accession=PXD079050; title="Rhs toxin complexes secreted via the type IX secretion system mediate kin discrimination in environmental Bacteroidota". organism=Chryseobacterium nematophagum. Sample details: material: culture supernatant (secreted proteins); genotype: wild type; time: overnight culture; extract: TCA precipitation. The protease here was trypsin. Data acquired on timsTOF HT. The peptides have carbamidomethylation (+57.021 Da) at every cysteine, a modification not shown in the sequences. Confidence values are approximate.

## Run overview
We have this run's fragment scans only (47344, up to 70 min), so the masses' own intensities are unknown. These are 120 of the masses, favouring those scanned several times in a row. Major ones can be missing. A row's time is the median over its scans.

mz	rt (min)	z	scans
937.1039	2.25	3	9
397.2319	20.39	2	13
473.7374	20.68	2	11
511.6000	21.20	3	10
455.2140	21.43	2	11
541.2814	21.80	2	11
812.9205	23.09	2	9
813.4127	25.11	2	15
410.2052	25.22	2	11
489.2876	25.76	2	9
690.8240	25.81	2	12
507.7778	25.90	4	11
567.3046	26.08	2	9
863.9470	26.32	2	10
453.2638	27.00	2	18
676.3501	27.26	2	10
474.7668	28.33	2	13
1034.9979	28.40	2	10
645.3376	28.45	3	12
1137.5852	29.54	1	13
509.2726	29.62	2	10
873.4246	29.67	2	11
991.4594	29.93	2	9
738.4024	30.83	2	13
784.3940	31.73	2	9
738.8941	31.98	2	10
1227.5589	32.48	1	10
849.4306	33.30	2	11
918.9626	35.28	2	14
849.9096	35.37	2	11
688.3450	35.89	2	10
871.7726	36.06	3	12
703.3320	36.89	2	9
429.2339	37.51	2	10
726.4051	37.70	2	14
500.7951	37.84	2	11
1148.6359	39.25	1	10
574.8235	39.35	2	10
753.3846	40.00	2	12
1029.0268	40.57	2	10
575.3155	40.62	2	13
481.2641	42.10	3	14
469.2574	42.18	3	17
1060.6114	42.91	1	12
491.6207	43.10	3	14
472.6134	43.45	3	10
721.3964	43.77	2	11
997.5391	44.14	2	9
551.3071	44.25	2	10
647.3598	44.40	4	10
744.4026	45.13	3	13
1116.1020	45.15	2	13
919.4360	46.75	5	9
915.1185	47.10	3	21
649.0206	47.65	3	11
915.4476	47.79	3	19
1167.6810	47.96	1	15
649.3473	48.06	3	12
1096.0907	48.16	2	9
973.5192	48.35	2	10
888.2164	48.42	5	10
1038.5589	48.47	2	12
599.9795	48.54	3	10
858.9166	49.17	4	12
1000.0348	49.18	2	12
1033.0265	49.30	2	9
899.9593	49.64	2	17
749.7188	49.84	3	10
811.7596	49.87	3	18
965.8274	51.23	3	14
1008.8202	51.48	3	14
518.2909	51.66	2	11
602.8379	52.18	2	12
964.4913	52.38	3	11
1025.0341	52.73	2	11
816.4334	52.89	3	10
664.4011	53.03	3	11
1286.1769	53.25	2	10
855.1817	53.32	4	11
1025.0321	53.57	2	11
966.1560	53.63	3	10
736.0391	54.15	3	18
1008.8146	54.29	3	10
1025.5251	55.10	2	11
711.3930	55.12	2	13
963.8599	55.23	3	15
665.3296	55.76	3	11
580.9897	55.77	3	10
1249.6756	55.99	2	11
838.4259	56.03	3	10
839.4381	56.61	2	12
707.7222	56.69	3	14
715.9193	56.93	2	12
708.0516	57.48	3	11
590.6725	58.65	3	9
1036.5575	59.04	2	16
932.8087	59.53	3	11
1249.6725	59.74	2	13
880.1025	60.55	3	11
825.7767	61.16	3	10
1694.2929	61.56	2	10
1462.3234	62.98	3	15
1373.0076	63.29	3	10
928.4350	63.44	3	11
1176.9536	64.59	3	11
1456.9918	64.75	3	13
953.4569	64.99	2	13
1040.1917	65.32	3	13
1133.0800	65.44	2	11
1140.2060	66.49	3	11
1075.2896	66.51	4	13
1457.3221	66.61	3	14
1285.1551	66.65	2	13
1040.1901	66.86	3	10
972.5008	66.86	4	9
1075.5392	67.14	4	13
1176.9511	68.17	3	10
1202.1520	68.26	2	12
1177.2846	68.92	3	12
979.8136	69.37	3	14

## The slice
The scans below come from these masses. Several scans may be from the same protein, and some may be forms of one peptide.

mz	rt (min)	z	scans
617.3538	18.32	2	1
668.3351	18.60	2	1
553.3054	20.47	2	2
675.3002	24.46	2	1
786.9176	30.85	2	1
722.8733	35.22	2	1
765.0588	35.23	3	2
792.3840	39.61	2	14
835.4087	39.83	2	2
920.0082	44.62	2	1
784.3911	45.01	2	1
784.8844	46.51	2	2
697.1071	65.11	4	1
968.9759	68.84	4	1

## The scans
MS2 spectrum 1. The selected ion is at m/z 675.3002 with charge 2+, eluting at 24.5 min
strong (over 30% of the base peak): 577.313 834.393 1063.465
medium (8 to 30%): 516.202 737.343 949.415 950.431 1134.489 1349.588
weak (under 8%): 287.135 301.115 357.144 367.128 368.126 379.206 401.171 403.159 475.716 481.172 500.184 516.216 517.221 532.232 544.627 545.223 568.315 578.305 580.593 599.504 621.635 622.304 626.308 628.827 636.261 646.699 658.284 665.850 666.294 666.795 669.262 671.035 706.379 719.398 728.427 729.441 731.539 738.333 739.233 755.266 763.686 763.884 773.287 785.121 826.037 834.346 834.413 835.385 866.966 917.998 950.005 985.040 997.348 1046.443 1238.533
Peptide candidates:
1) NTANDPCPTGFR 99%
Protein: Fibrobacter succinogenes major paralogous domain-containing protein (D1632_14990, A0A3M7L8D6)
Matched peaks: [(834.39, "y7"), (577.31, "y5"), (1063.47, "y9"), (1349.59, "parent"), (1134.49, "y10"), (737.34, "y6"), (516.20, "b5"), (949.42, "y8"), (666.80, "parent-NH3²⁺"), (666.29, "parent-H2O²⁺"), (287.14, "b3"), (1046.44, "y9-NH3"), (773.29, "b7"), (379.21, "y3"), (755.27, "b7-H2O"), (401.17, "b4"), (532.23, "y9²⁺"), (301.12, "internal AND")]

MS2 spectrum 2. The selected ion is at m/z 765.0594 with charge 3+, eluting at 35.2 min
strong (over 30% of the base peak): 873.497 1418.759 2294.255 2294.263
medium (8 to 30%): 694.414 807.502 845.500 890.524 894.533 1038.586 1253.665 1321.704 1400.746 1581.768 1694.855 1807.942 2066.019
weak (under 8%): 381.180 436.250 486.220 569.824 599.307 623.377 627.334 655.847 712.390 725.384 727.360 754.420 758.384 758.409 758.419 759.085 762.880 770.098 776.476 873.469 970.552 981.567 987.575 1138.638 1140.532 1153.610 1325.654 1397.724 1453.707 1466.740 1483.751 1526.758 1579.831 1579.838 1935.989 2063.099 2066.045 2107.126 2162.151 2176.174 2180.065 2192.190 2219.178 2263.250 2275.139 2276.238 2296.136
Peptide candidates:
1) INEELIGAQGKPQEIDGYYR 90%
Protein: Isocitrate dehydrogenase [NADP] (D1632_09180, A0A3M7LB53)
Matched peaks: [(1581.77, "y14"), (1694.86, "y15"), (2066.02, "y18"), (1807.94, "y16"), (1140.53, "y9"), (2180.07, "y19"), (486.22, "b4"), (1453.71, "y12"), (712.39, "b6"), (762.88, "y13²⁺"), (1325.65, "y11"), (599.31, "b5"), (727.36, "y12²⁺")]

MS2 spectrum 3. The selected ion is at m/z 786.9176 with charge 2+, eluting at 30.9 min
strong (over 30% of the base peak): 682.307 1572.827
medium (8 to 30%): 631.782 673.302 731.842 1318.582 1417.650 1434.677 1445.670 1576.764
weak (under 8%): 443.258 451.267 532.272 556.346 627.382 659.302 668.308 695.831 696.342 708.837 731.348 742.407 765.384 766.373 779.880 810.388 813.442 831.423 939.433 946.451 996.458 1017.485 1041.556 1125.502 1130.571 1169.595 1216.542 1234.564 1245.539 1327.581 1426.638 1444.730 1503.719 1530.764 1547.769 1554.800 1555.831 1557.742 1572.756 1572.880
Peptide candidates:
1) KSQVLADALDEANAK 90%
Protein: Isocitrate dehydrogenase [NADP] (D1632_09180, A0A3M7LB53)
Matched peaks: [(1572.83, "parent"), (1017.49, "y10"), (1130.57, "y11"), (946.45, "y9"), (831.42, "y8"), (556.35, "b5"), (627.38, "b6"), (443.26, "b4"), (532.27, "y5"), (1041.56, "b10"), (813.44, "b8"), (742.41, "b7"), (1444.73, "y14")]

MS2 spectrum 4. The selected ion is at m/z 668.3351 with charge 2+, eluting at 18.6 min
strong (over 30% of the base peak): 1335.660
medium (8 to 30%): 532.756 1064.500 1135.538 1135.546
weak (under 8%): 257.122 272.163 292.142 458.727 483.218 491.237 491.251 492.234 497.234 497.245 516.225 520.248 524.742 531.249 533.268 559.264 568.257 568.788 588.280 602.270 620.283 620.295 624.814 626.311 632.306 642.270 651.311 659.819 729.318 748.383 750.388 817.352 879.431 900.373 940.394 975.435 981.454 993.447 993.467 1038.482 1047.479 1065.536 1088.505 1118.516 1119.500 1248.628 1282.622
Peptide candidates:
1) SIAANMKENETK 99%
Protein: Isocitrate dehydrogenase [NADP] (D1632_09180, A0A3M7LB53)
Matched peaks: [(1335.66, "parent"), (1135.54, "y10"), (1064.50, "y9"), (532.76, "y9²⁺"), (879.43, "y7"), (993.47, "y8"), (659.82, "parent-NH3²⁺"), (748.38, "y6"), (620.28, "y5"), (588.28, "b6"), (491.25, "y4"), (1248.63, "y11"), (1118.52, "y10-NH3"), (1047.48, "y9-NH3"), (257.12, "internal AAN"), (624.81, "y11²⁺"), (272.16, "b3"), (602.27, "y5-H2O"), (497.23, "y8²⁺"), (1088.51, "b10"), (559.26, "y10-H2O²⁺")]

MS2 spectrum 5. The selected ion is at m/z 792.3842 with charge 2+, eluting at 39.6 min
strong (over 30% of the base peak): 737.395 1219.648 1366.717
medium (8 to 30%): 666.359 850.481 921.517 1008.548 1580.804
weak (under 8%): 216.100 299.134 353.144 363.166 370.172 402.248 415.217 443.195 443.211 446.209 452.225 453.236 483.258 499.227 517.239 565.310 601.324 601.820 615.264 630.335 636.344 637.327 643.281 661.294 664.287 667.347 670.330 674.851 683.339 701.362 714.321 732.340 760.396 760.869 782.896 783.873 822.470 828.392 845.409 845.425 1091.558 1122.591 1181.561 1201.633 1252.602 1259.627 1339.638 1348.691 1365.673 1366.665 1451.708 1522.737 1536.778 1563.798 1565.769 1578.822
Peptide candidates:
1) LMTM[Oxidation]GGNNLSFIGGR 90%
Protein: Fibrobacter succinogenes major paralogous domain-containing protein (D1632_14990, A0A3M7L8D6)
Matched peaks: [(670.33, "y13²⁺"), (783.87, "parent-NH3²⁺"), (1339.64, "y13"), (636.34, "y6"), (402.25, "y4"), (1091.56, "y11")]
Probably co-isolated: SQFPNSAIATINYR/2 at m/z 791.41, with b3 363.17, y3 452.23, y4 565.31, b6 661.29, y5 666.36, y6 737.40, b8 845.41, y7 850.48, y8 921.52, y9 1008.55, y10 1122.59, y11 1219.65, y12 1366.72

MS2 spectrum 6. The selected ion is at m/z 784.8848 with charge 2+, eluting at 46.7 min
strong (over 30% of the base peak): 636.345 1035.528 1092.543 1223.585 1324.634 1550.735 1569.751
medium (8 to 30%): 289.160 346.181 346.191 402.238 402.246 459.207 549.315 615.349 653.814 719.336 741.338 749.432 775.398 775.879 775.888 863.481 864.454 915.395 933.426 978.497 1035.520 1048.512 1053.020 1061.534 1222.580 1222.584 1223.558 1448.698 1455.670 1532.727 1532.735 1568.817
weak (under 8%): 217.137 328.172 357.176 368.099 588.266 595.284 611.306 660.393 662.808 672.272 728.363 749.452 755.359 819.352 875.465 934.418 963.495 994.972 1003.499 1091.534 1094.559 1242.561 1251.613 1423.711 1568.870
Against scan 5, the neutral mass is about 15.00 Da lighter. Recurring here: scan 5's y4 and y6. Shifted by that mass: that scan's y13 to 1324.63.
Peptide candidates:
1) LMTMGGNN[Deamidated]LSFIGGR 60%
2) LMTMGGN[Deamidated]NLSFIGGR 35%
The fragments leave the site open.
Protein: Fibrobacter succinogenes major paralogous domain-containing protein (D1632_14990, A0A3M7L8D6)
Matched peaks (best match): [(1324.63, "y13"), (1092.54, "y11"), (636.35, "y6"), (1223.59, "y12"), (775.88, "parent-H2O²⁺"), (749.43, "y7"), (1455.67, "y14"), (1035.52, "y10"), (549.32, "y5"), (346.18, "b3"), (402.25, "y4"), (978.50, "y9"), (864.45, "y8"), (289.16, "y3"), (915.40, "b9-H2O"), (719.34, "y14-H2O²⁺"), (653.81, "y13-H2O²⁺"), (459.21, "b4-H2O"), (933.43, "b9"), (662.81, "y13²⁺"), (217.14, "a2"), (328.17, "b3-H2O")]

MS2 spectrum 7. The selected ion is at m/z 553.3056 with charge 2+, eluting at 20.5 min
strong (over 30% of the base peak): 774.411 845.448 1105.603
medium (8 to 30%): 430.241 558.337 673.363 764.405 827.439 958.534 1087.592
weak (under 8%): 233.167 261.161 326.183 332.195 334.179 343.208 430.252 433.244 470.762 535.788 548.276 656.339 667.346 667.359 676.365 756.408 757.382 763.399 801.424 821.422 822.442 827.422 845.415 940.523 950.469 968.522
Peptide candidates:
1) FLATDKSPAR 99%
Protein: Isocitrate dehydrogenase [NADP] (D1632_09180, A0A3M7LB53)
Matched peaks: [(845.45, "y8"), (1105.60, "parent"), (774.41, "y7"), (673.36, "y6"), (958.53, "y9"), (558.34, "y5"), (430.24, "y4"), (827.44, "y8-H2O"), (763.40, "b7"), (233.17, "a2"), (261.16, "b2"), (343.21, "y3"), (332.20, "b3"), (548.28, "b5"), (940.52, "y9-H2O"), (756.41, "y7-H2O"), (656.34, "y6-NH3"), (326.18, "y3-NH3"), (676.37, "b6"), (757.38, "y7-NH3"), (470.76, "y9-H2O²⁺"), (433.24, "b4")]

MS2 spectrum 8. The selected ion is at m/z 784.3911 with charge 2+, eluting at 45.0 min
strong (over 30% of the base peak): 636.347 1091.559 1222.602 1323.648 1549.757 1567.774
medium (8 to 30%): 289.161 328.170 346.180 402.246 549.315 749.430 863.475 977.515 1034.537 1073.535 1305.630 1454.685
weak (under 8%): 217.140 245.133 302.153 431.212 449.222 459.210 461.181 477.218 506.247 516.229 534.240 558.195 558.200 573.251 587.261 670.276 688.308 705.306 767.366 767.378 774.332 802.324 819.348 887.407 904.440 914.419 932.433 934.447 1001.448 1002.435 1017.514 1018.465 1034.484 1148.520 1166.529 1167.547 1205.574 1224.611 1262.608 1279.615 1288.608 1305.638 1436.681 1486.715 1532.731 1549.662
Against scan 5, this peptide measures about 15.99 Da lighter. The peaks in common include scan 5's y4, y6 and y11. Moved by the same mass: scan 5's y13 to 1323.65.
Peptide candidates:
1) LMTMGGNNLSFIGGR 99%
Protein: Fibrobacter succinogenes major paralogous domain-containing protein (D1632_14990, A0A3M7L8D6)
Matched peaks: [(1091.56, "y11"), (1323.65, "y13"), (1567.77, "parent"), (636.35, "y6"), (1222.60, "y12"), (549.32, "y5"), (1034.54, "y10"), (346.18, "b3"), (289.16, "y3"), (749.43, "y7"), (863.48, "y8"), (402.25, "y4"), (977.52, "y9"), (1454.69, "y14"), (328.17, "b3-H2O"), (1436.68, "y14-H2O"), (802.32, "b8-NH3"), (819.35, "b8"), (245.13, "b2"), (914.42, "b9-H2O"), (459.21, "b4-H2O"), (1148.52, "b11-H2O"), (1205.57, "y12-NH3"), (932.43, "b9"), (1279.62, "b12"), (534.24, "b5"), (573.25, "b6-H2O"), (516.23, "b5-H2O"), (506.25, "a5"), (1001.45, "b10-H2O"), (1305.64, "y13-H2O"), (217.14, "a2"), (705.31, "b7"), (449.22, "a4"), (1017.51, "y10-NH3"), (904.44, "a9"), (477.22, "b4"), (1166.53, "b11"), (1002.44, "b10-NH3")]

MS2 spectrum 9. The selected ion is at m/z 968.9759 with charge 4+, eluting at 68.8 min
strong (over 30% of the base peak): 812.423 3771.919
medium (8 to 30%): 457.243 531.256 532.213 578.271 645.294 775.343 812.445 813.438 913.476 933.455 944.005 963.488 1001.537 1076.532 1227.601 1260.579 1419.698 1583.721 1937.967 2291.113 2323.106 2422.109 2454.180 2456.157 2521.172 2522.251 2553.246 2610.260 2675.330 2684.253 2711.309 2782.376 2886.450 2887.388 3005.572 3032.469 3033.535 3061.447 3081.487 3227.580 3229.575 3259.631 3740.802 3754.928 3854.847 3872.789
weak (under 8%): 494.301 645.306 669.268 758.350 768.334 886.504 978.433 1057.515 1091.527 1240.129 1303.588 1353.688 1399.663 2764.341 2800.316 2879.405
Peptide candidates:
1) MTGNQLFDAIATGVYTMDQHGAVVYIYTPADEPKR 99%
Protein: Fibrobacter succinogenes major paralogous domain-containing protein (D1632_14990, A0A3M7L8D6)
Matched peaks: [(812.42, "y7"), (1076.53, "y9"), (2291.11, "y20"), (2610.26, "y23"), (2521.17, "b24"), (2782.38, "y25"), (3061.45, "b28"), (913.48, "y8"), (2711.31, "y24"), (2422.11, "b23"), (3081.49, "y28"), (2454.18, "y21"), (3229.58, "b30"), (1227.60, "y21²⁺"), (2684.25, "b25"), (457.24, "y8²⁺"), (963.49, "y17-H2O²⁺"), (775.34, "b7-NH3"), (532.21, "b5"), (1419.70, "b14"), (2553.25, "y22"), (1303.59, "b13-NH3"), (978.43, "b9"), (645.31, "b6"), (1091.53, "b10"), (2764.34, "y25-H2O")]

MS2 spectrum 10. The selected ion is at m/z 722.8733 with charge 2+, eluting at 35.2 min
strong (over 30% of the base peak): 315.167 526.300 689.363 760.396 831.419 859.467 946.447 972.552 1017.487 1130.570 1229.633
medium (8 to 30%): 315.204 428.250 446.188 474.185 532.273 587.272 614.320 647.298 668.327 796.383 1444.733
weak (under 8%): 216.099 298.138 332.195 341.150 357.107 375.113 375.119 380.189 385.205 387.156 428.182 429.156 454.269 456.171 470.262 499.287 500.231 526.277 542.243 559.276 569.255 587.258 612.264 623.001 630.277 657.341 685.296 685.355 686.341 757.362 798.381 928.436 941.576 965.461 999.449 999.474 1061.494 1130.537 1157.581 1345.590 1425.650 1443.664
Compared with scan 3, the neutral mass is about 128.09 Da lighter. Shared peaks include scan 3's y5, y8, y9, y10 and y11. Shifted by that mass: scan 3's b4 to 315.17 (b3 here), b5 to 428.25 (b4 here), b6 to 499.29 (b5 here), b7 to 614.32 (b6 here), b8 to 685.36 (b7 here).
Peptide candidates:
1) SQVLADALDEANAK 99%
Protein: Isocitrate dehydrogenase [NADP] (D1632_09180, A0A3M7LB53)
Matched peaks: [(1017.49, "y10"), (1130.57, "y11"), (760.40, "y7"), (946.45, "y9"), (315.17, "b3"), (1229.63, "y12"), (831.42, "y8"), (647.30, "y6"), (428.25, "b4"), (614.32, "b6"), (532.27, "y5"), (1444.73, "parent"), (668.33, "b7-NH3"), (499.29, "b5"), (216.10, "b2"), (332.20, "y3"), (928.44, "y9-H2O"), (685.36, "b7"), (999.47, "y10-H2O"), (298.14, "b3-NH3"), (630.28, "y6-NH3")]
Probably co-isolated: SDDGVLVAYPNPAK/2 at m/z 723.37, with y3 315.20, b4 375.11, b5 474.19, y5 526.30, b6 587.27, y6 689.36, y8 859.47, y9 972.55

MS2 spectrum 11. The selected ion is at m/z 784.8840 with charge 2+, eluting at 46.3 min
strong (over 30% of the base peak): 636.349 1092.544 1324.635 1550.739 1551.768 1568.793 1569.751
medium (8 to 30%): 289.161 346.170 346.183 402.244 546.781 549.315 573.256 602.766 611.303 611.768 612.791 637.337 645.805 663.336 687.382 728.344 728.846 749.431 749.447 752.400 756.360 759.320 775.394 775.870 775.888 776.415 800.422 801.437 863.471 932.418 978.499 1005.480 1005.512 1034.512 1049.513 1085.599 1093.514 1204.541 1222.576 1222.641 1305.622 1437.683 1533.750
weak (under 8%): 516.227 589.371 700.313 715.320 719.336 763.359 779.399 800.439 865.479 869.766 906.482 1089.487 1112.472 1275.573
Against scan 8, this peptide measures about 0.99 Da heavier. Recurring here: scan 8's b3, y3, y4, y5, y6, y7 and y8. Shifted by that mass: that scan's y9 to 978.50, y11 to 1092.54, y13 to 1324.64.
Peptide candidates:
1) LMTMGGN[Deamidated]NLSFIGGR 95%
Protein: Fibrobacter succinogenes major paralogous domain-containing protein (D1632_14990, A0A3M7L8D6)
Matched peaks: [(1324.64, "y13"), (1092.54, "y11"), (636.35, "y6"), (775.87, "parent-H2O²⁺"), (289.16, "y3"), (549.32, "y5"), (749.43, "y7"), (402.24, "y4"), (978.50, "y9"), (863.47, "y8"), (728.85, "y14²⁺ M+1"), (1437.68, "y14-H2O"), (346.18, "b3"), (546.78, "y11²⁺"), (728.34, "y14²⁺"), (573.26, "b6-H2O"), (516.23, "b5-H2O"), (719.34, "y14-H2O²⁺")]

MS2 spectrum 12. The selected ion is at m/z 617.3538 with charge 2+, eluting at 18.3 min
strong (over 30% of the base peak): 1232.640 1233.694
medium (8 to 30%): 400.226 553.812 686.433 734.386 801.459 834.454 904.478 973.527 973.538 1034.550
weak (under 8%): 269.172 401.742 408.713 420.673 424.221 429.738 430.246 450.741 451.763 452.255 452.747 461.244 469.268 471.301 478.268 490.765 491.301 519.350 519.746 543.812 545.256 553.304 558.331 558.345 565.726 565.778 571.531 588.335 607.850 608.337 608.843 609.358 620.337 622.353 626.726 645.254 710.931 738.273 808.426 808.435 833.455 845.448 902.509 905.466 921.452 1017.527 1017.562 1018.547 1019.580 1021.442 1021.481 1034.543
Against scan 7, the neutral mass is about 128.10 Da heavier. Moved by the same mass: that scan's y3 to 471.30 (y4 here), y4 to 558.33 (y5 here), y5 to 686.43 (y6 here), y6 to 801.46 (y7 here), y7 to 902.51 (y8 here).
Peptide candidates:
1) FLATDKSPARK 99%
Protein: Isocitrate dehydrogenase [NADP] (D1632_09180, A0A3M7LB53)
Matched peaks: [(1233.69, "parent"), (973.54, "y9"), (801.46, "y7"), (686.43, "y6"), (608.84, "parent-NH3²⁺"), (902.51, "y8"), (471.30, "y4"), (558.33, "y5"), (608.34, "parent-H2O²⁺"), (478.27, "y9-H2O²⁺"), (451.76, "y8²⁺"), (543.81, "y10²⁺")]

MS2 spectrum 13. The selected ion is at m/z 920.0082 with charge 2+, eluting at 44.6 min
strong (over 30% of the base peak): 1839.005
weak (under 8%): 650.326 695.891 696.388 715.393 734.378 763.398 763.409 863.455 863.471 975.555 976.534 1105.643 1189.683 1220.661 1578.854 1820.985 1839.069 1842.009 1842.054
Peptide candidates:
1) IFTSGLN[Deamidated]KLTLPASGYR 99%
Protein: Fibrobacter succinogenes major paralogous domain-containing protein (D1632_14990, A0A3M7L8D6)
Matched peaks: [(1839.01, "parent"), (1578.85, "y15"), (650.33, "y6"), (863.46, "y16²⁺"), (1105.64, "y10"), (1220.66, "y11"), (975.56, "b9"), (696.39, "y13²⁺ M+1"), (763.41, "y7"), (734.38, "b7"), (695.89, "y13²⁺"), (1189.68, "b11")]

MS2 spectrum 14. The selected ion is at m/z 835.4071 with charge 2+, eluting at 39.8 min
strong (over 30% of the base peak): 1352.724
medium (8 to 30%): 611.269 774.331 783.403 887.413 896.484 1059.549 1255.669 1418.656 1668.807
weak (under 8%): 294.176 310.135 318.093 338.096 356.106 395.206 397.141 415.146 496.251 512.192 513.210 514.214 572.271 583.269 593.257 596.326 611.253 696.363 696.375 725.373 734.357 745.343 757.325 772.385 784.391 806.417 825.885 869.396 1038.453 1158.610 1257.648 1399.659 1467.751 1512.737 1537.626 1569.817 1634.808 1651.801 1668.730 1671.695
Peptide candidates: no reliable match

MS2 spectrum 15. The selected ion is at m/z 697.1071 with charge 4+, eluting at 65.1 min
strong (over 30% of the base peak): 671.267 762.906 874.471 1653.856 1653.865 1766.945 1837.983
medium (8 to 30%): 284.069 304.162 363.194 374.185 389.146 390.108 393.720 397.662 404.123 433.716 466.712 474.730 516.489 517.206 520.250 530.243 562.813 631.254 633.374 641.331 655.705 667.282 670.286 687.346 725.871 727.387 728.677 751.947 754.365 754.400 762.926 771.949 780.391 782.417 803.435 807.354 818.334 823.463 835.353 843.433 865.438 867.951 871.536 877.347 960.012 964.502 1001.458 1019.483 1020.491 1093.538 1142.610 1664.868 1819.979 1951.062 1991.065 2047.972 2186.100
Peptide candidates:
1) WDSLGEFLALQ[Deamidated]ASLEHLAQTQGNKK 80%
2) WDSLGEFLALQASLEHLAQTQGNKK with an M+1 precursor 5%
A deamidated peptide is hard to tell from a heavier isotope of the unmodified one.
Protein: Isocitrate dehydrogenase [NADP] (D1632_09180, A0A3M7LB53)
Matched peaks (best match): [(1653.86, "y15"), (1837.98, "y17"), (1766.95, "y16"), (762.91, "y14²⁺"), (874.47, "y8"), (1819.98, "y17-H2O"), (803.44, "y7"), (1020.49, "b9 M+1"), (1019.48, "b9"), (727.39, "y13²⁺"), (1001.46, "b9-H2O"), (835.35, "b7"), (1951.06, "y18"), (670.29, "b6-H2O"), (562.81, "y10²⁺"), (389.15, "b3"), (1142.61, "y21²⁺"), (754.40, "y14-NH3²⁺")]

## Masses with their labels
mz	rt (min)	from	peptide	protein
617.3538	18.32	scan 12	FLATDKSPARK	Isocitrate dehydrogenase [NADP] (A0A3M7LB53)
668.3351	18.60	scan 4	SIAANMKENETK	Isocitrate dehydrogenase [NADP] (A0A3M7LB53)
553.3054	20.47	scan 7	FLATDKSPAR	Isocitrate dehydrogenase [NADP] (A0A3M7LB53)
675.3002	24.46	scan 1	NTANDPCPTGFR	Fibrobacter succinogenes major paralogous domain-containing protein (A0A3M7L8D6)
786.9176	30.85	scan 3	KSQVLADALDEANAK	Isocitrate dehydrogenase [NADP] (A0A3M7LB53)
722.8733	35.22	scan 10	SQVLADALDEANAK	Isocitrate dehydrogenase [NADP] (A0A3M7LB53)
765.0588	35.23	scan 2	INEELIGAQGKPQEIDGYYR	Isocitrate dehydrogenase [NADP] (A0A3M7LB53)
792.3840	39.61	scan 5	LMTM[Oxidation]GGNNLSFIGGR	Fibrobacter succinogenes major paralogous domain-containing protein (A0A3M7L8D6)
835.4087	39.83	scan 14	unlabelled	-
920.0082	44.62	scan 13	IFTSGLN[Deamidated]KLTLPASGYR	Fibrobacter succinogenes major paralogous domain-containing protein (A0A3M7L8D6)
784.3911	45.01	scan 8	LMTMGGNNLSFIGGR	Fibrobacter succinogenes major paralogous domain-containing protein (A0A3M7L8D6)
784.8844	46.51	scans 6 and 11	LMTMGGN[Deamidated]NLSFIGGR	Fibrobacter succinogenes major paralogous domain-containing protein (A0A3M7L8D6)
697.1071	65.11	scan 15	WDSLGEFLALQ[Deamidated]ASLEHLAQTQGNKK (uncertain)	Isocitrate dehydrogenase [NADP] (A0A3M7LB53)
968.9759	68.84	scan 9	MTGNQLFDAIATGVYTMDQHGAVVYIYTPADEPKR	Fibrobacter succinogenes major paralogous domain-containing protein (A0A3M7L8D6)

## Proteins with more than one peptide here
- Scans 1, 5, 6, 8, 9, 11 and 13: 4 peptides of Fibrobacter succinogenes major paralogous domain-containing protein (D1632_14990, A0A3M7L8D6). These scans cover residues 51-85, 128-142, 507-518 and 552-568 of its 623 residues.
- Scans 2, 3, 4, 7, 10, 12 and 15: 7 peptides of Isocitrate dehydrogenase [NADP] (D1632_09180, A0A3M7LB53). These scans cover residues 600-649 and 685-716 of its 739 residues.